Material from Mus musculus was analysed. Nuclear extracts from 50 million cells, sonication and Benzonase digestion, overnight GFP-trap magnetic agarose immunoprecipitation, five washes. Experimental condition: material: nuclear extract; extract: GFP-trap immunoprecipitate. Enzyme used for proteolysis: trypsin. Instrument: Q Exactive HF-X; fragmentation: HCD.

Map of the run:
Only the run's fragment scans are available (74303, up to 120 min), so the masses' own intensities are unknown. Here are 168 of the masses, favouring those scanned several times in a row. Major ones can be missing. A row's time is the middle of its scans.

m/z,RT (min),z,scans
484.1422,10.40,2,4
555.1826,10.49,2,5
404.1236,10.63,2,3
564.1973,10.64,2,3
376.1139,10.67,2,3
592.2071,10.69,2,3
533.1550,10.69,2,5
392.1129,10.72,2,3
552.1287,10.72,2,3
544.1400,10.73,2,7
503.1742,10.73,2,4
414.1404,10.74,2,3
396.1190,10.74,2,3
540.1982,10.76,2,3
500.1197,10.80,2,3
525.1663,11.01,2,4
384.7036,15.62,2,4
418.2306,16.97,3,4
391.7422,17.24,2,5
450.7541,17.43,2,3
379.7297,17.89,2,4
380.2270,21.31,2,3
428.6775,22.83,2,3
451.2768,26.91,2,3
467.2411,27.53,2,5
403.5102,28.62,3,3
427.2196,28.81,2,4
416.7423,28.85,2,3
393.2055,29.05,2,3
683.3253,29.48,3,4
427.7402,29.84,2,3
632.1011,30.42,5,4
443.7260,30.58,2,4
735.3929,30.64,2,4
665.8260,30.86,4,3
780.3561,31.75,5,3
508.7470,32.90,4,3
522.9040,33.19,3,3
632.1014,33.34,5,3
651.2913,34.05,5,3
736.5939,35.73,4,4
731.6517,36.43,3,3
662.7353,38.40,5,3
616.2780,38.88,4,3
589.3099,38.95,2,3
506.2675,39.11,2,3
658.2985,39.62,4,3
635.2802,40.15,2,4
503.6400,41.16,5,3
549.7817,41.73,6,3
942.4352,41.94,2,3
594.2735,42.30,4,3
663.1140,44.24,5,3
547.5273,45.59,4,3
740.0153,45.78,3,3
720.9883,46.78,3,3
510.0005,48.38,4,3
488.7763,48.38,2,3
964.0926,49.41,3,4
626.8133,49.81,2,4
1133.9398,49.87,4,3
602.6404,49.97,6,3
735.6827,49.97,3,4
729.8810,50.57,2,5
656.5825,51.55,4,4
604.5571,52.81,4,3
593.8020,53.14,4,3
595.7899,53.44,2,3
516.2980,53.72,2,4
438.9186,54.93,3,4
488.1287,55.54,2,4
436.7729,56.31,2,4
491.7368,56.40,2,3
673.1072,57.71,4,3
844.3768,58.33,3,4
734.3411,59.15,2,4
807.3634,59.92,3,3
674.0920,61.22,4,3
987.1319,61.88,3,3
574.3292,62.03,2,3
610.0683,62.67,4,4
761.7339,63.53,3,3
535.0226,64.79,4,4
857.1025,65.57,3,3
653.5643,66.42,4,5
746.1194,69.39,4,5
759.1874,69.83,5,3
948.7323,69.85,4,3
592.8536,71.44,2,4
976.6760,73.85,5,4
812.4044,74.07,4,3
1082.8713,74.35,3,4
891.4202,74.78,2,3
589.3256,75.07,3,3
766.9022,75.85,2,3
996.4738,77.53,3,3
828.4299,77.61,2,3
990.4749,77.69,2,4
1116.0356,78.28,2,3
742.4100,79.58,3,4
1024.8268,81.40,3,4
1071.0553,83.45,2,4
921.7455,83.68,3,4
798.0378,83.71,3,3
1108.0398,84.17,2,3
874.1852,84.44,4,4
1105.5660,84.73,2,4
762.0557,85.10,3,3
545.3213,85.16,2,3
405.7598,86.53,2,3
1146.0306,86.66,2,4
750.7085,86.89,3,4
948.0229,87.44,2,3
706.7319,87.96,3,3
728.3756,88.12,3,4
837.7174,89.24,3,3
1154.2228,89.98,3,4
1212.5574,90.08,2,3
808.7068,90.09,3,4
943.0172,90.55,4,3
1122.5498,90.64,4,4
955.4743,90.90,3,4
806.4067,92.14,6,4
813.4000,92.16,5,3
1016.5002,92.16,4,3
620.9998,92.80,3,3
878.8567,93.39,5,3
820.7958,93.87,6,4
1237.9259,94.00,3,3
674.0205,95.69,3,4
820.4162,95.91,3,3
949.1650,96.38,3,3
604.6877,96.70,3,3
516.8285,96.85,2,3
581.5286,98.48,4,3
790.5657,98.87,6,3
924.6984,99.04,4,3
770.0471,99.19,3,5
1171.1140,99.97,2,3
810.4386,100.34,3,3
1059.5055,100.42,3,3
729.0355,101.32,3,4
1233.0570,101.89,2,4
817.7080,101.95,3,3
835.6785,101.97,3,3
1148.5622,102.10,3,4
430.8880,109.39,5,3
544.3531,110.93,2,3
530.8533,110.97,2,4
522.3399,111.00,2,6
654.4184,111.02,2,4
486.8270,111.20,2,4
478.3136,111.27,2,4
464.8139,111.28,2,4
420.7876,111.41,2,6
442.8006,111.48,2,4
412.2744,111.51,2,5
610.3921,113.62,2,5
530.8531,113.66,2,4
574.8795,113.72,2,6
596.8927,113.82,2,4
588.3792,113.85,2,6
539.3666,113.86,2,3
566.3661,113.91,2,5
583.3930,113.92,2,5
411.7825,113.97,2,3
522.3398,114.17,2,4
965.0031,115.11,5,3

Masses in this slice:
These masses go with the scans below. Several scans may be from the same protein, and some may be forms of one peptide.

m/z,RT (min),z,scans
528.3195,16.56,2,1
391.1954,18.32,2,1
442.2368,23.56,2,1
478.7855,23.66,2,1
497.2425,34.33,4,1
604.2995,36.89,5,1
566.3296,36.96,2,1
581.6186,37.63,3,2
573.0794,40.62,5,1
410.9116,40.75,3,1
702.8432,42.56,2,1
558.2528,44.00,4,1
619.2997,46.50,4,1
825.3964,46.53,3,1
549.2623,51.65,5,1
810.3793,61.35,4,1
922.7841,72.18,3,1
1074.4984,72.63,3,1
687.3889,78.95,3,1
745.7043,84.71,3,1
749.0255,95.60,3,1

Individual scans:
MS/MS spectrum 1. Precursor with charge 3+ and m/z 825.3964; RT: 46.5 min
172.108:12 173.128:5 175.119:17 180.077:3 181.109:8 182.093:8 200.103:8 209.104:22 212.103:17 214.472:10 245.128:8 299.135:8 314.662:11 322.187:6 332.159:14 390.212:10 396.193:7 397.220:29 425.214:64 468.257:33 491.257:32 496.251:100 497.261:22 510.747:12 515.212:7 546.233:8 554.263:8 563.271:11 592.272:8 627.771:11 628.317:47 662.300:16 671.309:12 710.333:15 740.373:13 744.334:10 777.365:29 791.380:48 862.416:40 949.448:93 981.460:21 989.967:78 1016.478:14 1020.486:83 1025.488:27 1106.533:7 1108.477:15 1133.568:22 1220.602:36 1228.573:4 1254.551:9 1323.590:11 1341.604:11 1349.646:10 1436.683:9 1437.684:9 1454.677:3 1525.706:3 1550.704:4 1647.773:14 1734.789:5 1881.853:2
Marked peaks: 496.251 -> b5, 949.448 -> y8, 1020.486 -> y9, 989.967 -> y18²⁺, 425.214 -> b4, 791.380 -> y6, 628.317 -> y5, 862.416 -> y7, 1220.602 -> y11, 468.257 -> a5, 491.257 -> y4, 397.220 -> a4, 1025.488 -> y19²⁺, 1133.568 -> y10, 209.104 -> int HA, 981.460 -> y18-NH3²⁺, 212.103 -> int PN, 175.119 -> y1, 662.300 -> b13-H2O²⁺, 710.333 -> y13-NH3²⁺, 332.159 -> int PFS, 1016.478 -> y19-H2O²⁺, 1647.773 -> y15, 740.373 -> b7, 671.309 -> b13²⁺, 510.747 -> y9²⁺, 1323.590 -> b13-H2O, 1341.604 -> b13, 314.662 -> y5²⁺, 563.271 -> b11²⁺, 390.212 -> y3, 1349.646 -> y12, 1437.684 -> y13 13C, 1436.683 -> y13, 245.128 -> int PF, 554.263 -> b11-H2O²⁺, 299.135 -> int SPN, 181.109 -> int HA-CO, 515.212 -> int PNSES, 396.193 -> y6²⁺, 322.187 -> int LHA, 1734.789 -> y16
Top candidate: SSLHAPFSPNSESLASAYHTNTR
Match probability: 0.99
Protein: Transcription factor 20 (Tcf20, Q9EPQ8)

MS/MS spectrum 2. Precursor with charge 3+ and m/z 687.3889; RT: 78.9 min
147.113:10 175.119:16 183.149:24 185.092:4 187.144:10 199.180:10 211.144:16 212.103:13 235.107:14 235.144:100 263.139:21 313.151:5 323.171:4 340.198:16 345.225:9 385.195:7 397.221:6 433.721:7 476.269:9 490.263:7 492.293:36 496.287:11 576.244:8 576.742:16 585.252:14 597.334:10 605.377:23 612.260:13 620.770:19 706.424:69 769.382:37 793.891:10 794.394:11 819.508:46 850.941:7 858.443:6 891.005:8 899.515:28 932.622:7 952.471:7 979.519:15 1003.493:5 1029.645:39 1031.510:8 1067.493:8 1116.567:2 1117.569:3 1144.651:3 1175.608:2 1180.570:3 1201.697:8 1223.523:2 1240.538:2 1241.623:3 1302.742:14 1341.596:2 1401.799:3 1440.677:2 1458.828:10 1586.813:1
Marked peaks: 235.144 -> a2, 706.424 -> y6, 819.508 -> y7, 1029.645 -> y9, 492.293 -> y4, 899.515 -> y17²⁺, 183.149 -> int PL-CO, 605.377 -> y5, 263.139 -> b2, 211.144 -> int PL, 175.119 -> y1, 340.198 -> int PNK, 1302.742 -> y12, 212.103 -> int PN, 496.287 -> int PNKGV, 1458.828 -> y14, 597.334 -> int PNKGVT, 345.225 -> y3, 1201.697 -> y11, 1031.510 -> b10, 891.005 -> y17-NH3²⁺, 397.221 -> int PNKG, 1401.799 -> y13
Top candidate: YVPNKGVTGDPLLTLFVAR
Match probability: 0.99
Protein: U11/U12 small nuclear ribonucleoprotein 35 kDa protein (Snrnp35, Q9D384)
Another precursor seems to contribute: QYSHHSSVQDAISQLDSELM(ox)DITK, charge 4, m/z 687.83; its peaks: 147.113 -> y1, 476.269 -> y4, 952.471 -> y8, 1067.493 -> y9, 1180.570 -> y10, 1240.538 -> b11

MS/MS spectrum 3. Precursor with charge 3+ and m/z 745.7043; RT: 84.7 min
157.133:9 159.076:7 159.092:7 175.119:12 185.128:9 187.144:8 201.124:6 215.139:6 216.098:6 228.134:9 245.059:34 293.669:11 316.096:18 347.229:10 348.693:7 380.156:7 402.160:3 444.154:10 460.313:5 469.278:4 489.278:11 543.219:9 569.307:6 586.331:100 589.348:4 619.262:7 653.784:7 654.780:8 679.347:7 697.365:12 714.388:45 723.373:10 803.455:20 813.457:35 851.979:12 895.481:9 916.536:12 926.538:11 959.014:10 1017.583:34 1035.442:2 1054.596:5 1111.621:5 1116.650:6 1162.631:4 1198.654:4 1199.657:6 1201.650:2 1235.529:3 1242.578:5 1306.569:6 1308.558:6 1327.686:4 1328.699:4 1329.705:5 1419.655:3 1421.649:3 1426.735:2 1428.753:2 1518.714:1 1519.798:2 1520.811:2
Marked peaks: 1017.583 -> y9, 803.455 -> y7, 916.536 -> y8, 347.229 -> y3, 159.076 -> b2, 1116.650 -> y10, 460.313 -> y4, 1428.753 -> y14-H2O
Top candidate: SASANSAEAGGDTVTLDDILSLK
Match probability: 0.90
Protein: Transcription factor 20 (Tcf20, Q9EPQ8)

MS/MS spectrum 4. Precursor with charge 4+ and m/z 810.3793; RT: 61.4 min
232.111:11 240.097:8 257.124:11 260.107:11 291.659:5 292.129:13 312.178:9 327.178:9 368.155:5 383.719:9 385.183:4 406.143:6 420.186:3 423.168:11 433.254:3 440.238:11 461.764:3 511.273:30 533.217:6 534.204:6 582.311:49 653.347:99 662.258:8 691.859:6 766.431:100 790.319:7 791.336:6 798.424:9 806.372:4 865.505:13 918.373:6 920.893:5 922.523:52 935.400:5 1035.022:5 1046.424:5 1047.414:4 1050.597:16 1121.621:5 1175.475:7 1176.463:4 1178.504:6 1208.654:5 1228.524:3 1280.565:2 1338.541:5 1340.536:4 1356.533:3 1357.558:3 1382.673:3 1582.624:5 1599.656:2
Marked peaks: 766.431 -> y7, 653.347 -> y6, 922.523 -> y9, 582.311 -> y5, 511.273 -> y4, 292.129 -> int YQ, 865.505 -> y8, 423.168 -> b3, 257.124 -> int QQ, 232.111 -> a2, 260.107 -> b2, 440.238 -> y3, 383.719 -> y7²⁺, 312.178 -> y2, 327.178 -> y6²⁺, 662.258 -> b5-NH3, 1175.475 -> b9-H2O, 790.319 -> b6-NH3, 1178.504 -> b20-H2O²⁺, 918.373 -> b7-NH3, 533.217 -> b4-H2O, 534.204 -> b4-NH3, 691.859 -> y14²⁺, 406.143 -> b3-NH3, 791.336 -> b12-H2O²⁺, 291.659 -> y5²⁺, 1121.621 -> y11, 1208.654 -> y12, 1338.541 -> b10-H2O, 935.400 -> b7, 1046.424 -> b8-H2O, 1176.463 -> b9-NH3, 1047.414 -> b8-NH3, 385.183 -> int QQQ, 1228.524 -> b21-NH3²⁺, 461.764 -> y9²⁺, 420.186 -> int YQQ, 433.254 -> y8²⁺, 1599.656 -> b12
Top candidate: QMYQQQQEEYKDWASSSAQGVIAAAQHR
Match probability: 0.99
Protein: Transcription factor 20 (Tcf20, Q9EPQ8)

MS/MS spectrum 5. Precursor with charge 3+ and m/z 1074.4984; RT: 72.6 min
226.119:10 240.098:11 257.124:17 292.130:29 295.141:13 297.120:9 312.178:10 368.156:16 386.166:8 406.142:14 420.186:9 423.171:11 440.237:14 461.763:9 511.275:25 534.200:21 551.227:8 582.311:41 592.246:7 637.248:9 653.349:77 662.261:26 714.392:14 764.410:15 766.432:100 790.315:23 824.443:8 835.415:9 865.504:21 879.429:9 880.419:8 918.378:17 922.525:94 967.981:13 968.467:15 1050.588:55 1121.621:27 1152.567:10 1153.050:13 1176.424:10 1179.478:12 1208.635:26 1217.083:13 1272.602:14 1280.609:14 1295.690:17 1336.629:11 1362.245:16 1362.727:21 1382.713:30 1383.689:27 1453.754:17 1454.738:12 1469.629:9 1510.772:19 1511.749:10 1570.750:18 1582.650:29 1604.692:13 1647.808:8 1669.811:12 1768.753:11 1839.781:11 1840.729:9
Against scan 4, the neutral mass is about 17.01 Da lighter. Shared peaks include scan 4's y4, y5, y6, y7, y8, y9, y9²⁺ and y11. Moved by the same mass: scan 4's b7 to 918.378, b12 to 1582.650.
Marked peaks: 766.432 -> y7, 922.525 -> y9, 653.349 -> y6, 1050.588 -> y10, 582.311 -> y5, 1382.713 -> y14, 1582.650 -> b12, 292.130 -> int YQ, 1121.621 -> y11, 662.261 -> b5, 511.275 -> y4, 790.315 -> b6, 865.504 -> y8, 534.200 -> b4, 1295.690 -> y13, 918.378 -> b7, 257.124 -> int QQ, 1453.754 -> y15, 368.156 -> int QQE-H2O, 406.142 -> b3, 440.237 -> y3, 1280.609 -> y23²⁺, 423.171 -> int MYQ, 1839.781 -> b14, 1152.567 -> y21²⁺, 312.178 -> y2, 461.763 -> y9²⁺, 420.186 -> int YQQ, 551.227 -> int MYQQ, 386.166 -> int QQE
Top candidate: (pyro)-QMYQQQQEEYKDWASSSAQGVIAAAQHR
Match probability: 0.99
Protein: Transcription factor 20 (Tcf20, Q9EPQ8)

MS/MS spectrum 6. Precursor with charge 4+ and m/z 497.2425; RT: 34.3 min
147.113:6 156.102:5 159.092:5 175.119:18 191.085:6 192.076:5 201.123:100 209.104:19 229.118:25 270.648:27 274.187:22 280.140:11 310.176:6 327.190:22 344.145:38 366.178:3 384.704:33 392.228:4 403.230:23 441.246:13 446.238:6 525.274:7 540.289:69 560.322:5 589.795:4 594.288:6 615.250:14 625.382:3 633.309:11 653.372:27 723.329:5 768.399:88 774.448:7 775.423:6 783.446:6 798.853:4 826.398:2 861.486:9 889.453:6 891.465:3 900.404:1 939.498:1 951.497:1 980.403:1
Marked peaks: 209.104 -> b2, 615.250 -> b6, 280.140 -> b3, 147.113 -> y1, 310.176 -> y2, 889.453 -> y7, 560.322 -> y4
Top candidate: AHAYGDPNTGLNSQLHYK
Match probability: 0.90
Protein: Transcription factor 20 (Tcf20, Q9EPQ8)

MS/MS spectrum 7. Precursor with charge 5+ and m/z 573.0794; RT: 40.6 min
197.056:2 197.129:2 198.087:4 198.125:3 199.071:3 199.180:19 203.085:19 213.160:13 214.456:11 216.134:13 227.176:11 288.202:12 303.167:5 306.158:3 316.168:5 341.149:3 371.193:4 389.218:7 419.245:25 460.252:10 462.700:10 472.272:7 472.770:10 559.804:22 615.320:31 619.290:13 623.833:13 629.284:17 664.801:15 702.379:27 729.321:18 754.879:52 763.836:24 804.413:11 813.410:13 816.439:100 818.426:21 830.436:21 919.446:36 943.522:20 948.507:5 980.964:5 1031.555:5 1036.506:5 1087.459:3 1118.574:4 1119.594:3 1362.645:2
Marked peaks: 816.439 -> y7, 615.320 -> y5-NH3, 419.245 -> y3, 763.836 -> b15-H2O²⁺, 559.804 -> y10²⁺, 203.085 -> b2-H2O, 729.321 -> b14²⁺, 629.284 -> b12²⁺, 664.801 -> b13²⁺, 216.134 -> int SK, 623.833 -> y11²⁺, 288.202 -> y2, 472.770 -> y8²⁺, 1031.555 -> y9, 303.167 -> int SSK, 371.193 -> int GLAE, 1087.459 -> b10, 341.149 -> b6²⁺, 198.125 -> int SK-H2O
Top candidate: YGPPHEPDGHGLAESAQSSKPSNVMLR
Match probability: 0.90
Protein: Transcription factor 20 (Tcf20, Q9EPQ8)

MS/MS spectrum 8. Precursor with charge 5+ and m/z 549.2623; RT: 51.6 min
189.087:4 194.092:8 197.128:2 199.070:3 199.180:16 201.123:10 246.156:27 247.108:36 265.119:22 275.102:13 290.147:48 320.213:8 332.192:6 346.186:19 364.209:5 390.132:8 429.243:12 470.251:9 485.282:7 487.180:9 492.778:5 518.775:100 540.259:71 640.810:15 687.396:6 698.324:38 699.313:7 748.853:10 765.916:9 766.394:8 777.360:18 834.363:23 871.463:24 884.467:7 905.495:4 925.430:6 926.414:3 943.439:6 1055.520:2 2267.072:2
Marked peaks: 518.775 -> y8²⁺, 698.324 -> y11²⁺, 265.119 -> a2, 346.186 -> y8³⁺, 777.360 -> y13²⁺, 640.810 -> y10²⁺, 275.102 -> b2-H2O, 201.123 -> int SI, 748.853 -> y12²⁺, 487.180 -> b4-H2O, 470.251 -> y7²⁺, 390.132 -> b3-H2O, 926.414 -> y16-NH3²⁺
Top candidate: EYDPLKAGSIDGTDEDPHDRAVWR
Match probability: 0.90
Protein: U11/U12 small nuclear ribonucleoprotein 35 kDa protein (Snrnp35, Q9D384)

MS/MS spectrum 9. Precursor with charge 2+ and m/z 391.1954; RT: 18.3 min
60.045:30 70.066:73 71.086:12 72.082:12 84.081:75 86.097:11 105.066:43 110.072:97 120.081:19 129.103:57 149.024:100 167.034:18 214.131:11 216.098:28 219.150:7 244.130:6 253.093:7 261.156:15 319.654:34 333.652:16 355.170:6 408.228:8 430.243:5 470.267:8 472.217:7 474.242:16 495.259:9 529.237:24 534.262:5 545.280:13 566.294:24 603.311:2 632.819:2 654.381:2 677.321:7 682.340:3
Marked peaks: 84.081 -> Imm-K-NH3, 129.103 -> y1-H2O, 60.045 -> a1, 216.098 -> b2, 566.294 -> y5, 120.081 -> Imm-F, 261.156 -> y2, 495.259 -> y4, 408.228 -> y3, 677.321 -> y6-NH3, 244.130 -> y2-NH3
Top candidate: SQASFNK
Match probability: 0.99
Protein: Transcription factor 20 (Tcf20, Q9EPQ8)

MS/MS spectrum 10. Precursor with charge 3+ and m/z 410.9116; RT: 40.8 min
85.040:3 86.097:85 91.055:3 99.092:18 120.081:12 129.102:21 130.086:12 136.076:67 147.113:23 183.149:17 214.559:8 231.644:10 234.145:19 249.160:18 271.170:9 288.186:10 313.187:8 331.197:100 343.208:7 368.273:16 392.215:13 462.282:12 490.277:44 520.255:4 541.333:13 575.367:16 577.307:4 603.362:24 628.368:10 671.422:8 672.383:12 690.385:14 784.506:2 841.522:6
Marked peaks: 331.197 -> y3, 86.097 -> Imm-L/I, 490.277 -> b4, 603.362 -> b5, 147.113 -> y1, 129.102 -> y1-H2O, 234.145 -> y2, 575.367 -> a5, 690.385 -> b6, 541.333 -> y5, 120.081 -> b2-NH3²⁺, 462.282 -> a4, 672.383 -> b6-H2O, 130.086 -> y1-NH3, 628.368 -> y6, 271.170 -> y5²⁺, 313.187 -> y3-H2O, 343.208 -> b3
Top candidate: VRSFISPIPSK
Match probability: 0.99
Protein: Transcription factor 20 (Tcf20, Q9EPQ8)

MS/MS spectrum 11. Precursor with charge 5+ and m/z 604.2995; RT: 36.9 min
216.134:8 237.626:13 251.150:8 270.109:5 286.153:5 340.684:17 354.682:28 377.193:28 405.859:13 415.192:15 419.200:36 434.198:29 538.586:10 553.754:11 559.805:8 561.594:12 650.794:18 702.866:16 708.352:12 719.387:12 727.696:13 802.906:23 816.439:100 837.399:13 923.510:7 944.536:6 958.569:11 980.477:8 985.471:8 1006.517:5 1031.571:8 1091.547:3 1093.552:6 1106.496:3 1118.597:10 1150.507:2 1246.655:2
Relative to scan 7, the neutral mass is about 156.10 Da heavier. The peaks in common include that scan's y7, y9 and y10²⁺. Shifted by that mass, divided by the ion's charge: scan 7's b6²⁺ to 419.200 (b7²⁺ here).
Marked peaks: 816.439 -> y7, 419.200 -> b7²⁺, 434.198 -> b12³⁺, 377.193 -> b3, 354.682 -> b6²⁺, 802.906 -> y15²⁺, 650.794 -> b12²⁺, 702.866 -> y13²⁺, 415.192 -> b11³⁺, 727.696 -> y21³⁺, 237.626 -> b4²⁺, 837.399 -> b7, 719.387 -> y6, 708.352 -> b6, 553.754 -> b10²⁺, 538.586 -> b15³⁺, 1118.597 -> y10, 559.805 -> y10²⁺, 216.134 -> int SK, 1031.571 -> y9, 944.536 -> y8, 286.153 -> b5²⁺, 270.109 -> int PDG, 1106.496 -> b10, 1246.655 -> y11
Top candidate: RYGPPHEPDGHGLAESAQSSKPSNVMLR
Match probability: 0.99
Protein: Transcription factor 20 (Tcf20, Q9EPQ8)

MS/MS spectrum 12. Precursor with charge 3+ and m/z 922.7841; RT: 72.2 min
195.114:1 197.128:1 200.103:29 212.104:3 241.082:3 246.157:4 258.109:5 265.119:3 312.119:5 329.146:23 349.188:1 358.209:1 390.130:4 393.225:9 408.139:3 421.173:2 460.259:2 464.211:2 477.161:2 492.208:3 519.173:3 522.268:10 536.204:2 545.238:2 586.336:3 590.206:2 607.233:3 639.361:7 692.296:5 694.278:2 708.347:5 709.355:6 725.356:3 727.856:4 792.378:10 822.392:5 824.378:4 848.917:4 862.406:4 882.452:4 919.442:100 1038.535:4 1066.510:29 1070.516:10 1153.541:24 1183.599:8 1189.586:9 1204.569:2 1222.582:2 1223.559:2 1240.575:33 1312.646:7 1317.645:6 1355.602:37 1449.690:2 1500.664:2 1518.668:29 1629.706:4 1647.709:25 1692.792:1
Marked peaks: 1070.516 -> y8, 792.378 -> b14²⁺, 1189.586 -> b11, 1183.599 -> y9, 1312.646 -> y10, 1317.645 -> b12, 709.355 -> y5, 692.296 -> b6, 862.406 -> b8, 727.856 -> b13²⁺, 824.378 -> y6, 848.917 -> b15²⁺, 725.356 -> y11²⁺, 1449.690 -> y11, 1692.792 -> y13
Top candidate: AYRDADGLVIDQHEIFVDYELER
Match probability: 0.90
Protein: U11/U12 small nuclear ribonucleoprotein 35 kDa protein (Snrnp35, Q9D384)

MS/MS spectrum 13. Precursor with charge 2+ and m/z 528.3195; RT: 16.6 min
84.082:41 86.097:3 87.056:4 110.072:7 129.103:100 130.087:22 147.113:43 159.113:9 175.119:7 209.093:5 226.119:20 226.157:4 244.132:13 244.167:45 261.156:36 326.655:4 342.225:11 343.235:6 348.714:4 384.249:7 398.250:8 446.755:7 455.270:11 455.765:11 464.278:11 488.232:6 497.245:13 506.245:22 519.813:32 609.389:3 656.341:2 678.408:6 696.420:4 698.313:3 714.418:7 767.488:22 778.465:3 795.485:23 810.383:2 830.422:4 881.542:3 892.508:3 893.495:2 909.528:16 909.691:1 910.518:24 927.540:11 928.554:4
Marked peaks: 129.103 -> y1-H2O, 147.113 -> y1, 84.082 -> Imm-K-NH3, 261.156 -> y2, 519.813 -> prec-NH3²⁺, 910.518 -> y9-NH3, 795.485 -> b8, 767.488 -> a8, 130.087 -> y1-NH3, 909.528 -> b9, 244.132 -> y2-NH3, 455.270 -> b9²⁺, 342.225 -> b3, 464.278 -> y9²⁺, 927.540 -> y9, 455.765 -> y9-NH3²⁺, 398.250 -> b8²⁺, 446.755 -> b9-NH3²⁺, 714.418 -> y7, 678.408 -> b7-H2O, 87.056 -> Imm-N, 696.420 -> b7, 348.714 -> b7²⁺, 892.508 -> b9-NH3, 778.465 -> b8-NH3, 609.389 -> b6, 86.097 -> Imm-L/I
Top candidate: KGRPIGSVNK
Match probability: 0.99
Protein: Transcription factor 20 (Tcf20, Q9EPQ8)

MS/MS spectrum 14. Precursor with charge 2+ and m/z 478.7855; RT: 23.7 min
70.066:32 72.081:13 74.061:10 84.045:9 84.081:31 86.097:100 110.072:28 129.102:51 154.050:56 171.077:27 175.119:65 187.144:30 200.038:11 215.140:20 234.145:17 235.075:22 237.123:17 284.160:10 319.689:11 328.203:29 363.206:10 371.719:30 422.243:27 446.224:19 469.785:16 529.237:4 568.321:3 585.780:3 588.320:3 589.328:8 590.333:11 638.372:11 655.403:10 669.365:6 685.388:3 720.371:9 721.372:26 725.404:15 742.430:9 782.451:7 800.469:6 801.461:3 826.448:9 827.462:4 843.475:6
Marked peaks: 86.097 -> Imm-L/I, 175.119 -> y1, 70.066 -> Imm-P, 371.719 -> y6²⁺, 187.144 -> a2, 328.203 -> y5²⁺, 422.243 -> y7²⁺, 215.140 -> b2, 469.785 -> prec-H2O²⁺, 725.404 -> y6-NH3, 319.689 -> y5-NH3²⁺, 638.372 -> y5-NH3, 363.206 -> y6-NH3²⁺, 284.160 -> b3-H2O, 655.403 -> y5, 74.061 -> Imm-T, 826.448 -> y7-NH3, 742.430 -> y6, 782.451 -> b7, 843.475 -> y7
Top candidate: ITSPNIRR
Match probability: 0.95
Protein: Transcription factor 20 (Tcf20, Q9EPQ8)

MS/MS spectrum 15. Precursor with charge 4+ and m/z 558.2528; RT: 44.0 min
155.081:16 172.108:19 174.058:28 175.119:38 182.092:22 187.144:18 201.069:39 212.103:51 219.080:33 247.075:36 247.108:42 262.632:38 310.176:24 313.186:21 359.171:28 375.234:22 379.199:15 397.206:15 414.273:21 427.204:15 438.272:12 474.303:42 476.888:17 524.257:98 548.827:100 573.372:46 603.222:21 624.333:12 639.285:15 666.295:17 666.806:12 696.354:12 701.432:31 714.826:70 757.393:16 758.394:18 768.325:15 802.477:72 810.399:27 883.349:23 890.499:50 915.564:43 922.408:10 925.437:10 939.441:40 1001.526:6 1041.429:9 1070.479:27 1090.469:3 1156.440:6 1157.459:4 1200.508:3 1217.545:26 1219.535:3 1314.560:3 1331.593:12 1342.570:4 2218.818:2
Marked peaks: 524.257 -> y4, 262.632 -> y4²⁺, 175.119 -> y1, 883.349 -> y7, 768.325 -> y6, 639.285 -> y5, 427.204 -> y3, 1041.429 -> y9, 1156.440 -> y10
Top candidate: EYDPLKAGSIDGTDEDPHDR
Match probability: 0.90
Protein: U11/U12 small nuclear ribonucleoprotein 35 kDa protein (Snrnp35, Q9D384)
Another precursor seems to contribute: MDPNFMENEEKYK, charge 3, m/z 558.91; its peaks: 247.075 -> b2, 310.176 -> y2, 438.272 -> y3, 696.354 -> y5, 810.399 -> y6, 939.441 -> y7, 1070.479 -> y8, 1217.545 -> y9, 1331.593 -> y10

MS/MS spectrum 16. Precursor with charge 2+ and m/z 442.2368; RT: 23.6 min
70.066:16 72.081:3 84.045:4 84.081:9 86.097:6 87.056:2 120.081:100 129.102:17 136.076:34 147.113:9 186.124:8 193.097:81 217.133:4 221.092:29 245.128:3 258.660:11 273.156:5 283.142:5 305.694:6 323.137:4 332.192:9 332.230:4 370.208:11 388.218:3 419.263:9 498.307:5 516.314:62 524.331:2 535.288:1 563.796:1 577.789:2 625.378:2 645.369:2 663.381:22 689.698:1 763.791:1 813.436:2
Marked peaks: 120.081 -> Imm-F, 193.097 -> a2, 516.314 -> y5, 136.076 -> Imm-Y, 221.092 -> b2, 663.381 -> y6, 129.102 -> y1-H2O, 70.066 -> Imm-P, 370.208 -> int PSGK, 258.660 -> y5²⁺, 332.192 -> y6²⁺, 147.113 -> y1, 84.081 -> Imm-K-NH3, 419.263 -> y4, 186.124 -> int GK, 498.307 -> y5-H2O, 273.156 -> int SGK, 332.230 -> y3, 217.133 -> int FP-CO, 245.128 -> int FP, 645.369 -> y6-H2O
Top candidate: GYFPSGKK
Match probability: 0.99
Protein: Transcription factor 20 (Tcf20, Q9EPQ8)

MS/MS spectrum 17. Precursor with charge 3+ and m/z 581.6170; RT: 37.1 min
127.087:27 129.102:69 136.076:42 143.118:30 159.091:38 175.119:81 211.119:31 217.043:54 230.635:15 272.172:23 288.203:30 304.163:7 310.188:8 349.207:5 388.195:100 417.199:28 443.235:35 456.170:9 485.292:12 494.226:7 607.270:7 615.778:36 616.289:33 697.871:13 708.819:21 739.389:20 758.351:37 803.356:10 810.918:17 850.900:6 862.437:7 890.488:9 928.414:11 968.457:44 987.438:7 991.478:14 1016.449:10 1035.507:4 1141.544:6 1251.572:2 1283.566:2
Marked peaks: 388.195 -> y5²⁺, 175.119 -> y1, 968.457 -> b8, 159.091 -> Imm-W, 758.351 -> y11²⁺, 615.778 -> y9²⁺, 443.235 -> y3-NH3, 211.119 -> b2-NH3, 708.819 -> y10²⁺, 739.389 -> b6, 230.635 -> y3²⁺, 456.170 -> int PEND, 310.188 -> b3-NH3, 607.270 -> y9-NH3²⁺, 304.163 -> y2
Top candidate: ARVWPENDWERER
Match probability: 0.99
Protein: U11/U12 small nuclear ribonucleoprotein 35 kDa protein (Snrnp35, Q9D384)

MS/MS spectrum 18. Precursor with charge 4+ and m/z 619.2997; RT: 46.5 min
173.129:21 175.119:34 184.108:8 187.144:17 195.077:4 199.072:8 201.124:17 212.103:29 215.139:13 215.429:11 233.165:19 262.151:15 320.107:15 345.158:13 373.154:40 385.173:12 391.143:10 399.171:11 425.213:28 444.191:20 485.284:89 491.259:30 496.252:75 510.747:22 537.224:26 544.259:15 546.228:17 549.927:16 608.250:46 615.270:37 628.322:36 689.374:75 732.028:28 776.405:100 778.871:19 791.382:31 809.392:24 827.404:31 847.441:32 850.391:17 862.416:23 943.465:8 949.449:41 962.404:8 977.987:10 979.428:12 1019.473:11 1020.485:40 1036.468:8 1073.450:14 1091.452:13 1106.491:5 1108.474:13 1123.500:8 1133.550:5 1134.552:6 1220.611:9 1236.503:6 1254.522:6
Same neutral mass as scan 1, in a different charge state and at about the same time. Shared peaks include that scan's y4, y5, y6, y7, y8, y9, y9²⁺ and y11.
Marked peaks: 496.252 -> b5, 949.449 -> y8, 1020.485 -> y9, 628.322 -> y5, 175.119 -> y1, 827.404 -> b8, 791.382 -> y6, 491.259 -> y4, 425.213 -> b4, 809.392 -> b8-H2O, 862.416 -> y7, 510.747 -> y9²⁺, 549.927 -> y15³⁺, 1220.611 -> y11
Top candidate: SSLHAPFSPNSESLASAYHTNTR
Match probability: 0.99
Protein: Transcription factor 20 (Tcf20, Q9EPQ8)

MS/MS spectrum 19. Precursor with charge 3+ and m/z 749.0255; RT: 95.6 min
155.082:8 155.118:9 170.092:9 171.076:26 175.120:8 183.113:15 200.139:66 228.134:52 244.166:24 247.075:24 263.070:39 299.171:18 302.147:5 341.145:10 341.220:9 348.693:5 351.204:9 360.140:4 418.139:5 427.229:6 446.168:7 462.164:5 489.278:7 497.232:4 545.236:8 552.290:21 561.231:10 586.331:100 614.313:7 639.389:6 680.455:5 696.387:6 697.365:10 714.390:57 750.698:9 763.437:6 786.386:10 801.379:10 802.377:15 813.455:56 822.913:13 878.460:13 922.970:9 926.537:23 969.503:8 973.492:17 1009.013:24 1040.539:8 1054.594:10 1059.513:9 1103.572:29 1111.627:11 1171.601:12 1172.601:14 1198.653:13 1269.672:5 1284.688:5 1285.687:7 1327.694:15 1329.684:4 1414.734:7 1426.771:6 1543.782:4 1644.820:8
Marked peaks: 1103.572 -> y10, 244.166 -> y2, 552.290 -> y10²⁺, 878.460 -> y8, 763.437 -> y7, 418.139 -> b4
Top candidate: NMGDLFGPFYPQDYAATLPK
Match probability: 0.90
Protein: Transcription factor 20 (Tcf20, Q9EPQ8)

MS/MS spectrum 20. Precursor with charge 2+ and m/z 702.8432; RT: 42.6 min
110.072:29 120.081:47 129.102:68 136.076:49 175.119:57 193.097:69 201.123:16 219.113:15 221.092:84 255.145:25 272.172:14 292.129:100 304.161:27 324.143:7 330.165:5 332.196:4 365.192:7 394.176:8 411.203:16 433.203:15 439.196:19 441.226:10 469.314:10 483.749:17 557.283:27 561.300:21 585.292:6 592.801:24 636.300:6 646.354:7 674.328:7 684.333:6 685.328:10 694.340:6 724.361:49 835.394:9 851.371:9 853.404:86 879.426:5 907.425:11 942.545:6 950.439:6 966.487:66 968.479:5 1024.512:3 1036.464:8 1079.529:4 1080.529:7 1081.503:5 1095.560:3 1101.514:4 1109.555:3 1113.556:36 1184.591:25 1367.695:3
Marked peaks: 292.129 -> b3, 853.404 -> y6, 221.092 -> b2, 193.097 -> a2, 966.487 -> y7, 175.119 -> y1, 136.076 -> Imm-Y, 724.361 -> y5, 120.081 -> Imm-F, 1113.556 -> y8, 304.161 -> y2, 557.283 -> y8²⁺, 1184.591 -> y9, 592.801 -> y9²⁺, 561.300 -> y4, 439.196 -> b4, 483.749 -> y7²⁺, 411.203 -> a4, 433.203 -> y3, 219.113 -> int AF, 835.394 -> y6-H2O, 674.328 -> y10²⁺, 332.196 -> int AFI, 1101.514 -> b9
Top candidate: GYAFIEYKEER
Match probability: 0.99
Protein: U11/U12 small nuclear ribonucleoprotein 35 kDa protein (Snrnp35, Q9D384)

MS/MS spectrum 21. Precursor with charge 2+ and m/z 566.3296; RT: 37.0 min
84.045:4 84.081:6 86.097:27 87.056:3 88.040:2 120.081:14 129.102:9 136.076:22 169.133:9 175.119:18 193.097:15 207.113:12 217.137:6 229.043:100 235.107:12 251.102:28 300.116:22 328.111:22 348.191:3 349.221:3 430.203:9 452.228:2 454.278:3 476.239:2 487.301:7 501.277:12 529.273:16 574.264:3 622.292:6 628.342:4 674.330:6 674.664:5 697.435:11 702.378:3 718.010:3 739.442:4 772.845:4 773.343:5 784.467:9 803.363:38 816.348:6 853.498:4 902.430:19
Marked peaks: 86.097 -> Imm-L/I, 175.119 -> y1, 120.081 -> Imm-F, 235.107 -> b2, 207.113 -> a2, 697.435 -> y6, 784.467 -> y7, 487.301 -> y4, 84.081 -> Imm-K-NH3, 348.191 -> b3, 349.221 -> y6²⁺
Top candidate: SFISPIPSKR
Match probability: 0.99
Protein: Transcription factor 20 (Tcf20, Q9EPQ8)
Another precursor seems to contribute: RSEGVVSGEDYEEVDRYNR, charge 4, m/z 565.51; its peaks: 430.203 -> b4, 452.228 -> y3, 529.273 -> b5, 628.342 -> b6

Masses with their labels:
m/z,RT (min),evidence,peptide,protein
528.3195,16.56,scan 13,KGRPIGSVNK,Tcf20
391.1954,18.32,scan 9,SQASFNK,Tcf20
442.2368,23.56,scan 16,GYFPSGKK,Tcf20
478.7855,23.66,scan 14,ITSPNIRR,Tcf20
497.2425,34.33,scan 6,AHAYGDPNTGLNSQLHYK,Tcf20
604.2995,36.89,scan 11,RYGPPHEPDGHGLAESAQSSKPSNVMLR,Tcf20
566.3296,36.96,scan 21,SFISPIPSKR,Tcf20
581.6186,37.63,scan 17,ARVWPENDWERER,Snrnp35
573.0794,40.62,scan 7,YGPPHEPDGHGLAESAQSSKPSNVMLR,Tcf20
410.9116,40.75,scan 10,VRSFISPIPSK,Tcf20
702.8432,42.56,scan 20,GYAFIEYKEER,Snrnp35
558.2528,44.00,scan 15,EYDPLKAGSIDGTDEDPHDR,Snrnp35
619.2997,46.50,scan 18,SSLHAPFSPNSESLASAYHTNTR,Tcf20
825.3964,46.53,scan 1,SSLHAPFSPNSESLASAYHTNTR,Tcf20
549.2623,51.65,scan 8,EYDPLKAGSIDGTDEDPHDRAVWR,Snrnp35
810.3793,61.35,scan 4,QMYQQQQEEYKDWASSSAQGVIAAAQHR,Tcf20
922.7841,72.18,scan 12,AYRDADGLVIDQHEIFVDYELER,Snrnp35
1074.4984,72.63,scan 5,(pyro)-QMYQQQQEEYKDWASSSAQGVIAAAQHR,Tcf20
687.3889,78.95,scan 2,YVPNKGVTGDPLLTLFVAR,Snrnp35
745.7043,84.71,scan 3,SASANSAEAGGDTVTLDDILSLK,Tcf20
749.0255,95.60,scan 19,NMGDLFGPFYPQDYAATLPK,Tcf20

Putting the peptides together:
- Scans 1, 3, 4, 5, 6, 7, 9, 10, 11, 13, 14, 16, 18, 19 and 21: 13 peptides of Transcription factor 20 (Tcf20, Q9EPQ8). These scans cover residues 967-973, 1074-1114, 1116-1143, 1239-1266, 1285-1296, 1387-1417, 1560-1577 and 1744-1763 of its 1987 residues.
- Scans 2, 8, 12, 15, 17 and 20: 6 peptides of U11/U12 small nuclear ribonucleoprotein 35 kDa protein (Snrnp35, Q9D384). These scans cover residues 10-33, 39-57, 93-103, 108-130 and 215-227 of its 244 residues.